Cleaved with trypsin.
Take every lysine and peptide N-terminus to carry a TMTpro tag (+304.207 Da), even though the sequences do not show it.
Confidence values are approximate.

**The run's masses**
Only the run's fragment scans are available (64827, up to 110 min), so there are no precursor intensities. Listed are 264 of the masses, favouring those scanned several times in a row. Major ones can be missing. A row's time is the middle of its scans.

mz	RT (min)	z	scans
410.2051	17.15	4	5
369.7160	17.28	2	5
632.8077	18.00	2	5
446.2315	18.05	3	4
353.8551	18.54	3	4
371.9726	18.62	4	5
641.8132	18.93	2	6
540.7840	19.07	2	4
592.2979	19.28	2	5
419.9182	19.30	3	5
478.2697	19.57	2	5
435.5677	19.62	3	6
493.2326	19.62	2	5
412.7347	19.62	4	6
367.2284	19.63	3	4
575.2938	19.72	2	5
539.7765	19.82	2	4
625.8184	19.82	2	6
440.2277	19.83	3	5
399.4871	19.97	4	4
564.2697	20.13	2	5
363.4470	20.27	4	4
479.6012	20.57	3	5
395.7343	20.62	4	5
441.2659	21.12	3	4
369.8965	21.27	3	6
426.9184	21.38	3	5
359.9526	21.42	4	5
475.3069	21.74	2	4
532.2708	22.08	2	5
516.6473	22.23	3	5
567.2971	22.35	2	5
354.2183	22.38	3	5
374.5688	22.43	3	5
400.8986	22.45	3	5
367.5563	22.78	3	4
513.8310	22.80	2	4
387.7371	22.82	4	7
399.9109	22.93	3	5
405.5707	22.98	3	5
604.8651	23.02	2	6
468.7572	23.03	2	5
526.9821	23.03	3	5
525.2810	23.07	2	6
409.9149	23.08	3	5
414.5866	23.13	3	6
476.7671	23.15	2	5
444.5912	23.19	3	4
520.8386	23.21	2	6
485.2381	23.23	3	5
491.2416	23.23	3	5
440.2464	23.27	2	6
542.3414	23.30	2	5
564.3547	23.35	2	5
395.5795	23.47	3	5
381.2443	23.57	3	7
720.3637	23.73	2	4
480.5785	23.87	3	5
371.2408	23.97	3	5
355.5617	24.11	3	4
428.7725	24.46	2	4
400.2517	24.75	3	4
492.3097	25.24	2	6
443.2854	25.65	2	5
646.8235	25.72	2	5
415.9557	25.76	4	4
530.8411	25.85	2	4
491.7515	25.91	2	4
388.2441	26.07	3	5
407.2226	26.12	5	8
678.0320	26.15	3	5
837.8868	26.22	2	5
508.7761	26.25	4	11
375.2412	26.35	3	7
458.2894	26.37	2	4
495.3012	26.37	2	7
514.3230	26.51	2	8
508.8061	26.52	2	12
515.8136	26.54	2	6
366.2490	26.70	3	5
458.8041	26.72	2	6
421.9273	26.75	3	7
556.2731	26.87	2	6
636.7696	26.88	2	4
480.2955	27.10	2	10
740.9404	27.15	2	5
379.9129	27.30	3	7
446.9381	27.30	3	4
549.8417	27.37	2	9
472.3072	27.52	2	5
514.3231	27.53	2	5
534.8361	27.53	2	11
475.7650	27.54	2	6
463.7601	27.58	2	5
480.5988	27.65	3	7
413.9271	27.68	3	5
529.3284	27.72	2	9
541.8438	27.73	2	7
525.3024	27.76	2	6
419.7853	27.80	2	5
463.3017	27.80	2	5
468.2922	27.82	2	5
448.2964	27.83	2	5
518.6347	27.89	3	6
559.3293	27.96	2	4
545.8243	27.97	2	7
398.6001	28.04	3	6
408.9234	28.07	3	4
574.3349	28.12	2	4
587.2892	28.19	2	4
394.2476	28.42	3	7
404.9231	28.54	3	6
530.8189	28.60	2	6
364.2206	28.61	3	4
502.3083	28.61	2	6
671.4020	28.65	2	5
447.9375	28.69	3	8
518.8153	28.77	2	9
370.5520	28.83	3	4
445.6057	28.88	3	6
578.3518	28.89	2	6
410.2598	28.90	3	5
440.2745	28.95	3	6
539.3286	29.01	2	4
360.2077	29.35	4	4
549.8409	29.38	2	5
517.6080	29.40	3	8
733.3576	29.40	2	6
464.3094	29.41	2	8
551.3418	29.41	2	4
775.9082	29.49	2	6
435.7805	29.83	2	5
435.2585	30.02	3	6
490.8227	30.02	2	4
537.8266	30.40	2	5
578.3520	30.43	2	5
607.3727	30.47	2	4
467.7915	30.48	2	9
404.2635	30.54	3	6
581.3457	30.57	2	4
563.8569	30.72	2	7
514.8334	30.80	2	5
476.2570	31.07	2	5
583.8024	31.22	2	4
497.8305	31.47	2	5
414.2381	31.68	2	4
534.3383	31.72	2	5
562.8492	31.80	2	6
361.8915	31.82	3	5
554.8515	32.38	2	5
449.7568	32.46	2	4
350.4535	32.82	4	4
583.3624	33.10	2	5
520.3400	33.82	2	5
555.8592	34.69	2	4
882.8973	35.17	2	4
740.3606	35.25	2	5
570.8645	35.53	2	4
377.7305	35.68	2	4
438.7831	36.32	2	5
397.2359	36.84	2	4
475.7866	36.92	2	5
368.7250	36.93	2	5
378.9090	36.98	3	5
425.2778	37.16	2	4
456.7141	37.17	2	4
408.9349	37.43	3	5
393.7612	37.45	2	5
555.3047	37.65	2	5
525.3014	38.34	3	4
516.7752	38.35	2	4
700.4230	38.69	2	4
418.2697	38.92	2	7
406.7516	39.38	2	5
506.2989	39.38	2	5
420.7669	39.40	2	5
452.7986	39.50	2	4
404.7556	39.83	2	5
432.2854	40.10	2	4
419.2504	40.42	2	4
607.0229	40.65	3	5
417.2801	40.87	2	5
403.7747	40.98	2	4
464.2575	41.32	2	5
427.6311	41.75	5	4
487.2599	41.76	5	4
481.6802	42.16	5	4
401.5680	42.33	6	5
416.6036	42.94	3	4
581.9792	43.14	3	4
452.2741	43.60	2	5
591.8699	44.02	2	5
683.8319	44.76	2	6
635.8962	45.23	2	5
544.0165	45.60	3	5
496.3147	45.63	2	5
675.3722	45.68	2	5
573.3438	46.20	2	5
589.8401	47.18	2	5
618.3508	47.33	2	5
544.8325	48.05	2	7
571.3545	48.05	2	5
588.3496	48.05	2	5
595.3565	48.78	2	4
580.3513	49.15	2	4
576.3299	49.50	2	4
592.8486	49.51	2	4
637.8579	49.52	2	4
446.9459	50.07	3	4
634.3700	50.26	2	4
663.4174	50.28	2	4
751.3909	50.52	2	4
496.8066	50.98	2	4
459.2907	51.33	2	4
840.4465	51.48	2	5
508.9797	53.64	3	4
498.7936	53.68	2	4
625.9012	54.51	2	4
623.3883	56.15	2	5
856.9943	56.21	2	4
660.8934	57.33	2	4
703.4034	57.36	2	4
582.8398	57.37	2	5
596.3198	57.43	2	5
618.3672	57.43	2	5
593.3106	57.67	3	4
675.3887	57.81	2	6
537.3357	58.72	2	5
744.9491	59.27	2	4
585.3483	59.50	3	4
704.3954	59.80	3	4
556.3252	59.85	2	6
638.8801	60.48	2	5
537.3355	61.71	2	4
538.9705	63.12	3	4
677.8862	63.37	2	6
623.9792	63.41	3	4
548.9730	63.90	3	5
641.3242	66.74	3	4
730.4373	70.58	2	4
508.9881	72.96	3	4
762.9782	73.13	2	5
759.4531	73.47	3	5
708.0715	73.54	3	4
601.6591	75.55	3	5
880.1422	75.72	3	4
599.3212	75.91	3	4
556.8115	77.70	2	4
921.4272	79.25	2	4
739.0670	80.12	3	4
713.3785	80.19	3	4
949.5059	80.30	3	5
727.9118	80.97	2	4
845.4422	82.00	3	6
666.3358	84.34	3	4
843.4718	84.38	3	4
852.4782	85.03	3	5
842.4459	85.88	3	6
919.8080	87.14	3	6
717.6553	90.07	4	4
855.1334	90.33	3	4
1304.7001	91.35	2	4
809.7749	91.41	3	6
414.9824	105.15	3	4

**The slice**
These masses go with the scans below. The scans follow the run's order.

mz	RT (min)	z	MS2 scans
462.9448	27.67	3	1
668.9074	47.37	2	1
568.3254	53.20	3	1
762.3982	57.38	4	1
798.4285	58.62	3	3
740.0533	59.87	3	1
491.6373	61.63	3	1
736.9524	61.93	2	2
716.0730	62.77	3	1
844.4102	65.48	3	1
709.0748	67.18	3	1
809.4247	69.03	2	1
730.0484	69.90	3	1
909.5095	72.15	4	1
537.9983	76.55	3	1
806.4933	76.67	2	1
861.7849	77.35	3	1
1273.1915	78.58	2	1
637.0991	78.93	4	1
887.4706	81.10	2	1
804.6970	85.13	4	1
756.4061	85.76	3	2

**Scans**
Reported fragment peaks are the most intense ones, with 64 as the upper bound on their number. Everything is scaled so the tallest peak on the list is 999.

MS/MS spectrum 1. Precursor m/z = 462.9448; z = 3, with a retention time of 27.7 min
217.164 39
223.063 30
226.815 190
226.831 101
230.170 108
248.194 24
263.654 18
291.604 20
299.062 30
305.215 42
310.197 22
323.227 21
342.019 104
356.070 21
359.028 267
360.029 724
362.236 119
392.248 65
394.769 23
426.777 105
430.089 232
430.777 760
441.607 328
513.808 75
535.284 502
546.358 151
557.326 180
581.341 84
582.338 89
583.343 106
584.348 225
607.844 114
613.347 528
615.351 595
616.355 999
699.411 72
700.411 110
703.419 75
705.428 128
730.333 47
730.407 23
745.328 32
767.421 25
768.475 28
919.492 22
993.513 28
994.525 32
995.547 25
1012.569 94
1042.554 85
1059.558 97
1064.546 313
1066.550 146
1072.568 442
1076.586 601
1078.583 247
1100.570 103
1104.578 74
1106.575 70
Fragment matches: no assignments
Suggested sequence: unassigned

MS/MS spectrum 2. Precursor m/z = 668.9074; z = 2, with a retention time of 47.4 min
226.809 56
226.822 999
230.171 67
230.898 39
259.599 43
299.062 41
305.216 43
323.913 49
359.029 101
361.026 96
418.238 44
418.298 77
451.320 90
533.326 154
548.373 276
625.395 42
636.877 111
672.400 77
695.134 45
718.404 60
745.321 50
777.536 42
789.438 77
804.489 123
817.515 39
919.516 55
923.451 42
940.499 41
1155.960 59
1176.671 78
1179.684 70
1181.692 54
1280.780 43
Fragment matches:
- whole tag, 305.216
- b1, 418.298
- y1, 451.320
- b2, 533.326
- y2, 548.373
- b4, 718.404
- b5, 789.438
- y5, 804.489
- y6, 919.516
Suggested sequence: LN[+0.9840]ANAPK (prob. 99%)

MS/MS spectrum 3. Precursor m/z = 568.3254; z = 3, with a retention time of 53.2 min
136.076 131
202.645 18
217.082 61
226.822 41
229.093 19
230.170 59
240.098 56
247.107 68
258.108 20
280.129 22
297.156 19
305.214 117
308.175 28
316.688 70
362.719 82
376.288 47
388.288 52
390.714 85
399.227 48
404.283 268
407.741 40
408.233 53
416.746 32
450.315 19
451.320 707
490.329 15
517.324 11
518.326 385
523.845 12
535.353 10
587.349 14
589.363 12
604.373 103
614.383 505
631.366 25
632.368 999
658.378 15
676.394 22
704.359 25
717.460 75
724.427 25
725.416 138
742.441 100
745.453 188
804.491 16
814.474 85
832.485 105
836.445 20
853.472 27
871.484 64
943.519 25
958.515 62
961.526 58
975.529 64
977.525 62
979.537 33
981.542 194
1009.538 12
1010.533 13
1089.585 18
Fragment matches:
- immonium Y, 136.076
- SE internal, 217.082
- NN internal, 229.093
- EQ-H2O internal, 240.098
- EQ internal, 258.108
- whole tag, 305.214
- a1, 376.288
- b1, 404.283
- y1, 451.320
- a2, 490.329
- b2, 518.326
- a3, 604.373
- y2, 614.383
- b3, 632.368
- a4, 717.460
- y3-H2O, 724.427
- y3-NH3, 725.416
- y3, 742.441
- b4, 745.453
- a5, 804.491
- b5-H2O, 814.474
- b5, 832.485
- y4-H2O, 853.472
- y4, 871.484
- b6-H2O, 943.519
- y5, 958.515
- b6, 961.526
- b7, 1089.585
Suggested sequence: VNNLSEQYK (prob. 99%)

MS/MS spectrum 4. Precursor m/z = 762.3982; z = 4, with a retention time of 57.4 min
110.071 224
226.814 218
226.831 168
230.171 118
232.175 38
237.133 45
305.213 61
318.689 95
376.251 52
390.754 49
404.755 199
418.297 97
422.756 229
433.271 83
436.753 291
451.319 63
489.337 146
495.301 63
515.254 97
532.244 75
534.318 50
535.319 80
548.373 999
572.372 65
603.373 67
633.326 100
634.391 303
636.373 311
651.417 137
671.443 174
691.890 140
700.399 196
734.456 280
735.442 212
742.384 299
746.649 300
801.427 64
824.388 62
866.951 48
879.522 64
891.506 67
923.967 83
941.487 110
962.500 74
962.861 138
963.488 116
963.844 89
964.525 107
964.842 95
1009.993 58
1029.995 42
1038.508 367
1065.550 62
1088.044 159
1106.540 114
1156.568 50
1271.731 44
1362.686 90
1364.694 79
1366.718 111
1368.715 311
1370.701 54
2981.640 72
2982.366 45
Fragment matches:
- immonium H, 110.071
- whole tag, 305.213
- b1, 376.251
- b5^2, 436.753
- b2, 489.337
- y6, 532.244
- b3-CH4SO, 572.372
- b3, 636.373
- b4-CH4SO, 671.443
- y11-NH3^2, 691.890
- y11^2, 700.399
- b4, 735.442
- y8, 742.384
- y13^2, 801.427
- b13^2, 824.388
- y14^2, 866.951
- y15^2, 923.967
- y17^2, 1009.993
- y18-NH3^2, 1029.995
- y18^2, 1038.508
- y19^2, 1088.044
- y20^2, 1156.568
- y10, 1271.731
Suggested sequence: ALM[+15.9949]VHVGGDNMSDQPKPLGGGGER (prob. 99%)

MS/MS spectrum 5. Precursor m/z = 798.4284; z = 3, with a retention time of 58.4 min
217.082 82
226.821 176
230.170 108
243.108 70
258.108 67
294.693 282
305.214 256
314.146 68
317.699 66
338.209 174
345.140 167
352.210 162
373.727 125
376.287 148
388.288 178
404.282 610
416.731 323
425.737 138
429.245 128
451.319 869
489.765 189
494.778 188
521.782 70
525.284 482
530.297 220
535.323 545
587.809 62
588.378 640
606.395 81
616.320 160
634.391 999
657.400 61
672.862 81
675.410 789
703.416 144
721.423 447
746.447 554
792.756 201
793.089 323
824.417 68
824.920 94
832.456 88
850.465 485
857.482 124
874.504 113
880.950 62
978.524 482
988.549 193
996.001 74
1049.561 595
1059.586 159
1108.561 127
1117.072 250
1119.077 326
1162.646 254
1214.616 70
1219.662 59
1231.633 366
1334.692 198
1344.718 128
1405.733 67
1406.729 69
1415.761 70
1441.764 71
Fragment matches:
- SE internal, 217.082
- NQ internal, 243.108
- EQ internal, 258.108
- y2^2, 294.693
- whole tag, 305.214
- ANQ internal, 314.146
- y3^2, 338.209
- SEQ internal, 345.140
- y4^2, 373.727
- a1, 376.287
- b1, 404.282
- y5-NH3^2, 429.245
- y1, 451.319
- y6^2, 494.778
- y7-NH3^2, 521.782
- y7^2, 530.297
- b2, 535.323
- y8^2, 587.809
- y2, 588.378
- a3, 606.395
- y9^2, 616.320
- b3, 634.391
- y3-H2O, 657.400
- y10^2, 672.862
- y3, 675.410
- b4-H2O, 703.416
- b4, 721.423
- y4, 746.447
- parent-NH3^3, 792.756
- parent-NH3^3 13C, 793.089
- b5-H2O, 832.456
- b5, 850.465
- y5-NH3, 857.482
- y5, 874.504
- b6, 978.524
- y6, 988.549
- b7, 1049.561
- y7, 1059.586
- b8, 1162.646
- y9-NH3, 1214.616
- b9, 1219.662
- y9, 1231.633
- b10, 1334.692
- y10, 1344.718
- b11, 1405.733
- b11 13C, 1406.729
- y11, 1415.761
Suggested sequence: VMVSEQALGDANQASHK (prob. 99%)

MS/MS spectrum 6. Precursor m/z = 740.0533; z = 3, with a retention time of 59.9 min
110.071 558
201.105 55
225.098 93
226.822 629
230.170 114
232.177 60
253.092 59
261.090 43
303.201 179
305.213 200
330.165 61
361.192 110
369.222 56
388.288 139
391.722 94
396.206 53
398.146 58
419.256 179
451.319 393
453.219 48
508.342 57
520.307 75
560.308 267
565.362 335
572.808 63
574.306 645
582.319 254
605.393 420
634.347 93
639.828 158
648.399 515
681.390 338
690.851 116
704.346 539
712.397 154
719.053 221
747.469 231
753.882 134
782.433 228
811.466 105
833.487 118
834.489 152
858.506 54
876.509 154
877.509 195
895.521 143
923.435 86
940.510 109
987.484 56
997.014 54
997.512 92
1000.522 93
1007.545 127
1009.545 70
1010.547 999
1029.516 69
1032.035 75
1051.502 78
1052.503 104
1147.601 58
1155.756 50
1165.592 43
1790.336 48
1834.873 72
Fragment matches:
- immonium H, 110.071
- DH-CO internal, 225.098
- DH internal, 253.092
- ME internal, 261.090
- whole tag, 305.213
- TLD internal, 330.165
- HME internal, 398.146
- b1, 419.256
- y1, 451.319
- y2, 565.362
- b7^2, 574.306
- b2, 582.319
- b8^2, 639.828
- y3-CH4SO, 648.399
- b3, 681.390
- b9^2, 704.346
- y3, 712.397
- y4-CH4SO, 747.469
- b10^2, 753.882
- b4, 782.433
- y4, 811.466
- y5-CH4SO, 876.509
- b5-H2O, 877.509
- b5, 895.521
- y5, 940.510
- y6-CH4SO, 1007.545
- b6, 1010.547
- b7, 1147.601
Suggested sequence: NYVTLDHMEVM[+15.9949]NK (prob. 99%)

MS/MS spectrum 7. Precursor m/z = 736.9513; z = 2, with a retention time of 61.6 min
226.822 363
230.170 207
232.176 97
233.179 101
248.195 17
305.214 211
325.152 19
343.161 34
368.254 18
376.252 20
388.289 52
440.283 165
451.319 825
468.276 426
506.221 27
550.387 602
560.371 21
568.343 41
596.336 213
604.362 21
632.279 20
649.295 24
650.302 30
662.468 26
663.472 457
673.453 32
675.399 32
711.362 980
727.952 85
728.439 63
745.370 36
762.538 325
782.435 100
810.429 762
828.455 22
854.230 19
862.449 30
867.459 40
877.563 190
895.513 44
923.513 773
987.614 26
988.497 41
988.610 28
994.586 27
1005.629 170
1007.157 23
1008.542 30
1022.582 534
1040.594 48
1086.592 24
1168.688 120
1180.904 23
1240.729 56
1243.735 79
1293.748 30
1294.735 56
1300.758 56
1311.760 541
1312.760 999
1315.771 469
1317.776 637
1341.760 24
Fragment matches:
- whole tag, 305.214
- QDV internal, 343.161
- a1, 440.283
- y1, 451.319
- b1, 468.276
- y2, 550.387
- a2, 568.343
- b2, 596.336
- y3, 663.472
- b3, 711.362
- parent-H2O^2, 727.952
- parent-NH3^2, 728.439
- y4, 762.538
- a4, 782.435
- b4, 810.429
- y5, 877.563
- a5, 895.513
- b5, 923.513
- y6-H2O, 987.614
- y6-H2O 13C, 988.610
- a6, 994.586
- y6, 1005.629
- b6, 1022.582
Suggested sequence: YQDVIVK (prob. 99%)

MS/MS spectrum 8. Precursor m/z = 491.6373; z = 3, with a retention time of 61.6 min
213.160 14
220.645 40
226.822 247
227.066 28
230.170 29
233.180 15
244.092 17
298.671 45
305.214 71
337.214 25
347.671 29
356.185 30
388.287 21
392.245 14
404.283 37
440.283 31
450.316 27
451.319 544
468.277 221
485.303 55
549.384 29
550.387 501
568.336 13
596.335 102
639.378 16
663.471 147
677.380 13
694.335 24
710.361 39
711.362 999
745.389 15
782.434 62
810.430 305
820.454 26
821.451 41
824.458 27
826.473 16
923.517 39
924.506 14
Same neutral mass as scan 7, in a different charge state and at about the same time. Shared peaks include scan 7's b1, b2, b3, b4, b5, y1, y2 and y3.
Fragment matches:
- VI internal, 213.160
- QD internal, 244.092
- whole tag, 305.214
- a1, 440.283
- y1, 451.319
- b1, 468.277
- y2, 550.387
- a2, 568.336
- b2, 596.335
- y3, 663.471
- b3-NH3, 694.335
- b3, 711.362
- a4, 782.434
- b4, 810.430
- b5, 923.517
Suggested sequence: YQDVIVK (prob. 99%)

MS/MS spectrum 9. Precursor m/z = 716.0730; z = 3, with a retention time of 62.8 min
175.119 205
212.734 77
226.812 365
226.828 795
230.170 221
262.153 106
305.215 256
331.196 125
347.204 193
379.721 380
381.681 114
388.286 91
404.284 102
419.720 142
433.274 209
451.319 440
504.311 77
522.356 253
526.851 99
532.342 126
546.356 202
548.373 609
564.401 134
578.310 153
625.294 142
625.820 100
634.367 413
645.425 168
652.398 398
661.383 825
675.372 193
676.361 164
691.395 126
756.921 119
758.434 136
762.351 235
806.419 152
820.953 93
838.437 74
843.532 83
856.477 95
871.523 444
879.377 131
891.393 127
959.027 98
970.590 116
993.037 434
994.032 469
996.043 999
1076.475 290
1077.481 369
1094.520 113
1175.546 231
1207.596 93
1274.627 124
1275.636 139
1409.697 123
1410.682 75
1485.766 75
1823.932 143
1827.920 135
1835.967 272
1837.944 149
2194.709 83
Fragment matches:
- y1, 175.119
- whole tag, 305.215
- b4^2, 526.851
- y5, 634.367
- b8^2, 756.921
- b9^2, 820.953
- b10^2, 856.477
- y9-NH3, 1077.481
- y9, 1094.520
- y10, 1207.596
- y12, 1409.697
Suggested sequence: KTTLSEEDQALFR (prob. 90%)

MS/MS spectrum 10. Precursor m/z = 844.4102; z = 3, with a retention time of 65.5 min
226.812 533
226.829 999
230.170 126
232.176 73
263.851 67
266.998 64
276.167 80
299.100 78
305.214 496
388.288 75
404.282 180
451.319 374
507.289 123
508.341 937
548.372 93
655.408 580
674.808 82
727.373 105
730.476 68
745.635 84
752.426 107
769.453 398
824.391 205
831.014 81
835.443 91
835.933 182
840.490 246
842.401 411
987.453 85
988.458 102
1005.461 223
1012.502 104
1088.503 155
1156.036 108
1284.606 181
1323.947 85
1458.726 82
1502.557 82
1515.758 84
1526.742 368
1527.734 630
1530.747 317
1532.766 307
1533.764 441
Fragment matches:
- whole tag, 305.214
- y1, 451.319
- b1, 507.289
- y2, 508.341
- y3, 655.408
- b3, 727.373
- y4-NH3, 752.426
- y4, 769.453
- b4-H2O, 824.391
- y5, 840.490
- b4, 842.401
- b5-H2O, 987.453
- b5-H2O 13C, 988.458
- b5, 1005.461
- b6-H2O, 1088.503
- y12, 1526.742
- y12 13C, 1527.734
Suggested sequence: W[+15.9949]GYDYTGNADNNANFGK (prob. 90%)

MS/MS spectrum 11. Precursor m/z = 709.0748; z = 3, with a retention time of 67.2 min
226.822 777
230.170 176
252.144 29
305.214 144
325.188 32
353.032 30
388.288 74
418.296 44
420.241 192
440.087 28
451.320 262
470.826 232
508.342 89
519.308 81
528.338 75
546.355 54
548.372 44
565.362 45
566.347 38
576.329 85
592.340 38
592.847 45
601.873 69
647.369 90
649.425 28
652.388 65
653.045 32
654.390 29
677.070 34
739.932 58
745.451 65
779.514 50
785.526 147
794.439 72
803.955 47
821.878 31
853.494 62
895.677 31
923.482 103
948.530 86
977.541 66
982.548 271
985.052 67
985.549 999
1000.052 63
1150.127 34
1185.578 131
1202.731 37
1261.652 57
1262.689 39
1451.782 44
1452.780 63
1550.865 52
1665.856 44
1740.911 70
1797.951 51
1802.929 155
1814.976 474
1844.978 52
Fragment matches:
- whole tag, 305.214
- b1, 420.241
- y1, 451.320
- y3^2, 470.826
- y2, 508.342
- b2, 519.308
- y4^2, 528.338
- b3, 576.329
- y5^2, 601.873
- b4, 647.369
- y7^2, 739.932
- b5, 794.439
- y9^2, 803.955
- y10^2, 853.494
- b6, 923.482
- b8, 1185.578
- y5, 1202.731
Suggested sequence: DVGAFEFDKGK (prob. 99%)

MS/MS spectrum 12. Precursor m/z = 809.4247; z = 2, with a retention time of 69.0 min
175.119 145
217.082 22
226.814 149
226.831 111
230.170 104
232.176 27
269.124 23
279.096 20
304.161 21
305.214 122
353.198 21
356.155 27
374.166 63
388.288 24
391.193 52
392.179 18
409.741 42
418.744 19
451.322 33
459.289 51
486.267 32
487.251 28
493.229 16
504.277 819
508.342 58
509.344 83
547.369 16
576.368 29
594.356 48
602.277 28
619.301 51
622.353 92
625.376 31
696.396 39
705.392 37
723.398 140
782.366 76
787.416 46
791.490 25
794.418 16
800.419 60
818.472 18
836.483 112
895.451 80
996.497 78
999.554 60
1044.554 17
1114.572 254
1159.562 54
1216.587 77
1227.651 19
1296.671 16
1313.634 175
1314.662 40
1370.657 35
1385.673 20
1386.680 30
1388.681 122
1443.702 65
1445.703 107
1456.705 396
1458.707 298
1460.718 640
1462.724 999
Fragment matches:
- y1, 175.119
- y2, 304.161
- whole tag, 305.214
- y3-NH3, 374.166
- y3, 391.193
- LYD internal, 392.179
- b2, 459.289
- y4-H2O, 486.267
- y4-NH3, 487.251
- TLYD internal, 493.229
- y4, 504.277
- a3, 594.356
- y5-NH3, 602.277
- y5, 619.301
- b3, 622.353
- b4-H2O, 705.392
- b4, 723.398
- y6, 782.366
- parent-H2O^2, 800.419
- b5-H2O, 818.472
- b5, 836.483
- y7, 895.451
- y8, 996.497
- b6, 999.554
- b7, 1114.572
- y9, 1159.562
- y10, 1216.587
- b8, 1227.651
- b9-H2O, 1296.671
Suggested sequence: PGYTLYDLSER (prob. 99%)

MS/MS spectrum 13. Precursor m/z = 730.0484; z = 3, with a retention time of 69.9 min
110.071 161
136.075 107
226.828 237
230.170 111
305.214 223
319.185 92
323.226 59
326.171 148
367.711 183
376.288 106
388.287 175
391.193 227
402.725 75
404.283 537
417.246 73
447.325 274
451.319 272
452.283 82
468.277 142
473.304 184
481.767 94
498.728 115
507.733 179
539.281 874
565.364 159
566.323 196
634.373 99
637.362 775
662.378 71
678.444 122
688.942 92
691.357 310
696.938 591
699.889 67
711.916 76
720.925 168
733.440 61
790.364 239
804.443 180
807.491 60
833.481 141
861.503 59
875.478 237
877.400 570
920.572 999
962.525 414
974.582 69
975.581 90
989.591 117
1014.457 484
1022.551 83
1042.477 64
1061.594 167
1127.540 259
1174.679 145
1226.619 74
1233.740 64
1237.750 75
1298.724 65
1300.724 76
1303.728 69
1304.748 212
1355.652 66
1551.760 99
Fragment matches:
- immonium H, 110.071
- whole tag, 305.214
- PVE internal, 326.171
- y3, 391.193
- b1, 452.283
- y9-H2O^2, 498.728
- y9^2, 507.733
- b2, 566.323
- b3, 637.362
- b10^2, 699.889
- y7, 790.364
- b5, 833.481
- y8, 877.400
- b6, 962.525
- y9, 1014.457
- b7, 1061.594
- y10, 1127.540
- b8, 1174.679
- y11, 1226.619
- y12, 1355.652
- y14, 1551.760
Suggested sequence: FNAPVEVLHSGLNDSER (prob. 99%)

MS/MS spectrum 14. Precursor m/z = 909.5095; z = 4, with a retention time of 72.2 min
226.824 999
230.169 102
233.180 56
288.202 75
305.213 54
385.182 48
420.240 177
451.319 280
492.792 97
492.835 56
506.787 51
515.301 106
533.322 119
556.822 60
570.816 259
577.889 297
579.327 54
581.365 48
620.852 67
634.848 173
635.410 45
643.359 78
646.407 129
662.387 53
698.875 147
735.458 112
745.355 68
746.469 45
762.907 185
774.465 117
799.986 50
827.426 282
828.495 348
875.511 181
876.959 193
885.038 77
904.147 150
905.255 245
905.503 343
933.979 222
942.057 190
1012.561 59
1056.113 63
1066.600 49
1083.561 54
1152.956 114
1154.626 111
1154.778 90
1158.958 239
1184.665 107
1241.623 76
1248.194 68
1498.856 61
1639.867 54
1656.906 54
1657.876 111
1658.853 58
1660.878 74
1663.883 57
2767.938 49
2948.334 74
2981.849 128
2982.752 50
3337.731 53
Fragment matches:
- whole tag, 305.213
- QQQ internal, 385.182
- b1, 420.240
- y1, 451.319
- y3^2, 492.835
- b6^2, 506.787
- b2, 533.322
- b7^2, 570.816
- y5^2, 577.889
- b8^2, 634.848
- y6^2, 635.410
- b3, 646.407
- b9^2, 698.875
- y8^2, 735.458
- a4, 746.469
- b10^2, 762.907
- b4, 774.465
- y9^2, 799.986
- b11^2, 827.426
- y10^2, 828.495
- b5, 875.511
- b12^2, 876.959
- y11^2, 885.038
- parent-NH3^4, 905.255
- parent-NH3^4 13C, 905.503
- b13^2, 933.979
- y12^2, 942.057
- b6, 1012.561
- y14^2, 1056.113
- b16^2, 1083.561
- y5, 1154.778
- y17^2, 1248.194
Suggested sequence: DLLQTHQQQQEVNIGESLDGITKK (prob. 99%)

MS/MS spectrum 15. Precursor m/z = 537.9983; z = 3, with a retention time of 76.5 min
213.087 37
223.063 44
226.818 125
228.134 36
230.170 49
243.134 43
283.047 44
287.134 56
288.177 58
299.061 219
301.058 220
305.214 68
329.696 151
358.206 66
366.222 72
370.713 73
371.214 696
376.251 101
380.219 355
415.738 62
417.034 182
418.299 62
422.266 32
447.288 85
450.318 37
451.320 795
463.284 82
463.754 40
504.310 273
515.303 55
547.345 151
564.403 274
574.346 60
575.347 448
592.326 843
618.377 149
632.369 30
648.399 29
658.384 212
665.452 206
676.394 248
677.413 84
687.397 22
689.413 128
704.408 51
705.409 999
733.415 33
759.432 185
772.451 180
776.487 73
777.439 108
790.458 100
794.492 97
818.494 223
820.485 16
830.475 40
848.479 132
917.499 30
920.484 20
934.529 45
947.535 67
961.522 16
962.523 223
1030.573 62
Fragment matches:
- EL internal, 243.134
- whole tag, 305.214
- y1, 451.320
- b2, 463.284
- y2, 564.403
- b3, 592.326
- y3, 665.452
- a4, 677.413
- b4-H2O, 687.397
- b4, 705.409
- y4-H2O, 776.487
- y4, 794.492
- b5, 818.494
- b6, 947.535
- b7-H2O, 1030.573
Suggested sequence: SAELLETLK (prob. 99%)

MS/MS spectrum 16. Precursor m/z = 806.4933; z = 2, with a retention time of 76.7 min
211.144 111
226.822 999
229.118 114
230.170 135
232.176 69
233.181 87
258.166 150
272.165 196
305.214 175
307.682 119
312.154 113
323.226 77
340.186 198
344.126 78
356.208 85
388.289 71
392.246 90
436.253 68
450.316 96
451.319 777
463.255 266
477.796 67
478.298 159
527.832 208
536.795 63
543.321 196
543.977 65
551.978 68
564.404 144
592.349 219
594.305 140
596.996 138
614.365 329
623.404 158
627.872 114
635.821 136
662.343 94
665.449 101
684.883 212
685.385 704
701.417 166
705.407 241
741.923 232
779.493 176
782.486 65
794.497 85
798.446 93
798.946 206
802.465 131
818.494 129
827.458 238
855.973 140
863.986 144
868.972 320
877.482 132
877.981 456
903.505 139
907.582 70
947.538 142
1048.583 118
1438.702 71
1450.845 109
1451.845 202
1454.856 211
The same neutral mass as scan 15, in a different charge state and at about the same time. Shared peaks include scan 15's b4, b5, b6, y1, y2, y3 and y4.
Fragment matches:
- whole tag, 305.214
- b1, 392.246
- y1, 451.319
- y2, 564.404
- y3, 665.449
- b4, 705.407
- y4, 794.497
- b5, 818.494
- y5, 907.582
- b6, 947.538
- b7, 1048.583
Suggested sequence: SAELLETLK (prob. 99%)

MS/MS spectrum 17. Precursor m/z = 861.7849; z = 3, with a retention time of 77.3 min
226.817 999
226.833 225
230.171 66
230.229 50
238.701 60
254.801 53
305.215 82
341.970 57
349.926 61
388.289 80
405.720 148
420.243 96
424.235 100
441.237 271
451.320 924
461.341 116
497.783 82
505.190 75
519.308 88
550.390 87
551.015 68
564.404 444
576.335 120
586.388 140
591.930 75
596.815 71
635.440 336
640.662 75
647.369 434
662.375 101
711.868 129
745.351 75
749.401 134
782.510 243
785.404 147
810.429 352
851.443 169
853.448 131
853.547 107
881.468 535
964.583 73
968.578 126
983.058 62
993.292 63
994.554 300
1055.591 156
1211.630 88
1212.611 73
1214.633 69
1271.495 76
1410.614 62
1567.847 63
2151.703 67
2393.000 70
Fragment matches:
- whole tag, 305.215
- b1, 420.243
- y1, 451.320
- b2, 519.308
- y2, 564.404
- b3, 576.335
- y3, 635.440
- b4, 647.369
- y4, 782.510
- b5, 810.429
- y5, 853.547
- b6, 881.468
- y6, 968.578
- b7, 994.554
Suggested sequence: DVGAYALSESSSGSDAFALK (prob. 99%)

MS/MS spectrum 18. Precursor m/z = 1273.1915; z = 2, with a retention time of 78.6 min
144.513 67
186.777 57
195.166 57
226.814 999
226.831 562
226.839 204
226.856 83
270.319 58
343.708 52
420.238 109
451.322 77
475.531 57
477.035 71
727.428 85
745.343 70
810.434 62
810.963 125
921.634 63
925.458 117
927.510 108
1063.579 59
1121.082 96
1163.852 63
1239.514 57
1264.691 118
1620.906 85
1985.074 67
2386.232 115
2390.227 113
Fragment matches:
- b1, 420.238
- y1, 451.322
- y3, 727.428
- b5, 810.434
- y8^2, 810.963
- b6, 925.458
- y5, 927.510
- y13^2, 1063.579
- parent-NH3^2, 1264.691
- y8, 1620.906
Suggested sequence: DFGSVDNFKAEFEK (prob. 90%)

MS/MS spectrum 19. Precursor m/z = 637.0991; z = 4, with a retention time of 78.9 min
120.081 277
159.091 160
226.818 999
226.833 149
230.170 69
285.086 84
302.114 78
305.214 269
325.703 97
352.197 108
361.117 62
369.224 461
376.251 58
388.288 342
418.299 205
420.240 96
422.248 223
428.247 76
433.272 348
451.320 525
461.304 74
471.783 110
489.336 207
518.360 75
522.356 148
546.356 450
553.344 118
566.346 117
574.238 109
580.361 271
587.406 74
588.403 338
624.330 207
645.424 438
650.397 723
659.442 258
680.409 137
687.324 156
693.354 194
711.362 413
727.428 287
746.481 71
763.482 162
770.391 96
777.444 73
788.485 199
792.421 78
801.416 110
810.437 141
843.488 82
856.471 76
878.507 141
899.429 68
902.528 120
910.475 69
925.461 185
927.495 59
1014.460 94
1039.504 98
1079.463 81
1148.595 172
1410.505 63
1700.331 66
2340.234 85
The same neutral mass as scan 18, in a different charge state and at about the same time. Shared peaks include that scan's b1, b5, b6, y1 and y3.
Fragment matches:
- immonium F, 120.081
- whole tag, 305.214
- b1, 420.240
- y1, 451.320
- y2, 580.361
- b3, 624.330
- y6^2, 680.409
- b4-H2O, 693.354
- b4, 711.362
- y3, 727.428
- b5-H2O, 792.421
- b5, 810.437
- y4, 856.471
- y5-NH3, 910.475
- b6, 925.461
- b7, 1039.504
Suggested sequence: DFGSVDNFKAEFEK (prob. 99%)
Apparently also in the isolation window: ALVAENMDLPAIPPR (3+, m/z 637.69): y3 369.224, b2 489.336, y5 553.344, b3 588.403, y6 650.397, b4 659.442, y7 763.482, b5 788.485, y8 878.507, b6 902.528, b8 1148.595

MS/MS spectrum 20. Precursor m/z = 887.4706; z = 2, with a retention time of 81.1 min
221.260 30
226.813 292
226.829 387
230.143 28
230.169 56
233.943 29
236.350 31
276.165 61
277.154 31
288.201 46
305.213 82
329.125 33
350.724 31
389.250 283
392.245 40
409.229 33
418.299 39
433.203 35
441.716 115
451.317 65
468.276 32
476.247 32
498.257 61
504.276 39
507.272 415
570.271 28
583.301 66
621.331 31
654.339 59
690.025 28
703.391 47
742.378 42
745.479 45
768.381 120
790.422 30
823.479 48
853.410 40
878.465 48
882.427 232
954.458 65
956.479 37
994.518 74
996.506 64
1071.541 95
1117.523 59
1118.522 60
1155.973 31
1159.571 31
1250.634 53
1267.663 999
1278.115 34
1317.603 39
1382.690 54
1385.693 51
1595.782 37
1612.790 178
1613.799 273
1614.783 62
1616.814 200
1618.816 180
Fragment matches:
- y2, 276.165
- whole tag, 305.213
- y3, 389.250
- b1, 392.245
- y4, 504.276
- b2, 507.272
- b4, 703.391
- b5, 790.422
- parent-H2O^2, 878.465
- b7, 994.518
- y9, 1071.541
- y11-NH3, 1250.634
- y11, 1267.663
- y12, 1382.690
- b10, 1385.693
Suggested sequence: SDPVSFGYLDLTR (prob. 99%)
Apparently also in the isolation window: YDANNIYLAAQYTQTYNATR (3+, m/z 886.77): b2 583.301, b3 654.339, b4 768.381, y7 853.410, b5 882.427, y8 954.458, y9 1117.523

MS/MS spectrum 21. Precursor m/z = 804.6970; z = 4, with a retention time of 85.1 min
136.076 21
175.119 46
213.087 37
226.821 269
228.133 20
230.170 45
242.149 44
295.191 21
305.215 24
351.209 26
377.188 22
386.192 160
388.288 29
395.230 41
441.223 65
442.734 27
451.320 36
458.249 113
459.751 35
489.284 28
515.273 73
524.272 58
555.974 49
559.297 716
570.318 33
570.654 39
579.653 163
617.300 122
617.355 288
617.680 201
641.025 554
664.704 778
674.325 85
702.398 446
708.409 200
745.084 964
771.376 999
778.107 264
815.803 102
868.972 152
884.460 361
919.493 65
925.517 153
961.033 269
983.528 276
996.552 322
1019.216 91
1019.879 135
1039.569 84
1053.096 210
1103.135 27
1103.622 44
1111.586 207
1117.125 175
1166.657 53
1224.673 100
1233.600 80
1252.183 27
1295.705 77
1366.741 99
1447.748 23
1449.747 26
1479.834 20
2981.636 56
Fragment matches:
- y1, 175.119
- PD internal, 213.087
- QV internal, 228.133
- LQ internal, 242.149
- b2^2, 295.191
- whole tag, 305.215
- y6-H2O^2, 377.188
- y6^2, 386.192
- b4^2, 395.230
- y3-NH3, 441.223
- y7^2, 442.734
- y3, 458.249
- b5^2, 459.751
- b6^2, 524.272
- b9^3, 555.974
- y4, 559.297
- b10^3, 579.653
- b8^2, 617.300
- b12^3, 641.025
- b13^3, 664.704
- y5, 674.325
- b14^3, 702.398
- b15^3, 745.084
- y6, 771.376
- b16^3, 778.107
- b17^3, 815.803
- b10^2, 868.972
- y7, 884.460
- b11^2, 925.517
- b12^2, 961.033
- y8, 983.528
- b13^2, 996.552
- b14^2, 1053.096
- y9, 1111.586
- b15^2, 1117.125
- b16^2, 1166.657
- y10, 1224.673
- b8, 1233.600
- y11, 1295.705
- y12, 1366.741
- y13, 1479.834
Suggested sequence: QRAEEEADKAIAALQVLPDTPWR (prob. 99%)

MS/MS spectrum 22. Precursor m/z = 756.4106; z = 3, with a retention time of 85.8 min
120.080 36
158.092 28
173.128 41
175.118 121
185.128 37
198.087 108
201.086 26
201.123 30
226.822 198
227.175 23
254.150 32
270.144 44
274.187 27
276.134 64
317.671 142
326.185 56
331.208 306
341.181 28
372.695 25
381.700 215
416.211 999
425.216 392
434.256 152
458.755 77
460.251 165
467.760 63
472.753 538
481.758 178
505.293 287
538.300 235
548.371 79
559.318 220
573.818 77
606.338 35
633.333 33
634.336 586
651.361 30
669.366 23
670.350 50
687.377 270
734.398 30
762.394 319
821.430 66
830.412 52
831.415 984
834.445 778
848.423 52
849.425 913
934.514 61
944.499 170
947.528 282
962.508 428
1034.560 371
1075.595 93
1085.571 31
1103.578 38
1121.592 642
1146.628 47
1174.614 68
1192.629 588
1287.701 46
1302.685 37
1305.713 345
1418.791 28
Fragment matches:
- immonium F, 120.080
- y1-NH3, 158.092
- SI-CO internal, 173.128
- y1, 175.118
- LA internal, 185.128
- AE internal, 201.086
- SI internal, 201.123
- IL internal, 227.175
- y2, 274.187
- FQ internal, 276.134
- y3, 331.208
- b1, 434.256
- y4, 460.251
- b2, 505.293
- y5, 559.318
- a3, 606.338
- b3, 634.336
- y6-H2O, 669.366
- y6-NH3, 670.350
- y6, 687.377
- a4, 734.398
- b4, 762.394
- a5, 821.430
- b5-H2O, 831.415
- y7, 834.445
- b5, 849.425
- a6, 934.514
- b6-H2O, 944.499
- y8, 947.528
- b6, 962.508
- y9, 1034.560
- b7, 1075.595
- y10-H2O, 1103.578
- y10, 1121.592
- b8, 1146.628
- y11-H2O, 1174.614
- y11, 1192.629
- y12-H2O, 1287.701
- b10-H2O, 1302.685
- y12, 1305.713
- y13, 1418.791
Suggested sequence: EAEQSILASSLFQVEGVR (prob. 99%)

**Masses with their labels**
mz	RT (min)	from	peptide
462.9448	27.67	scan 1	not assigned
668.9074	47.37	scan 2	LN[+0.9840]ANAPK
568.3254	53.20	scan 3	VNNLSEQYK
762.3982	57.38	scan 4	ALM[+15.9949]VHVGGDNMSDQPKPLGGGGER
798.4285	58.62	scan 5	VMVSEQALGDANQASHK
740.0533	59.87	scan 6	NYVTLDHMEVM[+15.9949]NK
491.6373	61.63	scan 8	YQDVIVK
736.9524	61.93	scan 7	YQDVIVK
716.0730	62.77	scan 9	KTTLSEEDQALFR
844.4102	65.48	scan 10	W[+15.9949]GYDYTGNADNNANFGK
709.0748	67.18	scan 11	DVGAFEFDKGK
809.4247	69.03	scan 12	PGYTLYDLSER
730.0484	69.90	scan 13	FNAPVEVLHSGLNDSER
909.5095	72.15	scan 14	DLLQTHQQQQEVNIGESLDGITKK
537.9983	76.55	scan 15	SAELLETLK
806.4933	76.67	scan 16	SAELLETLK
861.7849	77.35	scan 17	DVGAYALSESSSGSDAFALK
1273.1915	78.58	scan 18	DFGSVDNFKAEFEK
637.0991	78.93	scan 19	DFGSVDNFKAEFEK
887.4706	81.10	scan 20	SDPVSFGYLDLTR
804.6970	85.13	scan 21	QRAEEEADKAIAALQVLPDTPWR
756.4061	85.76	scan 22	EAEQSILASSLFQVEGVR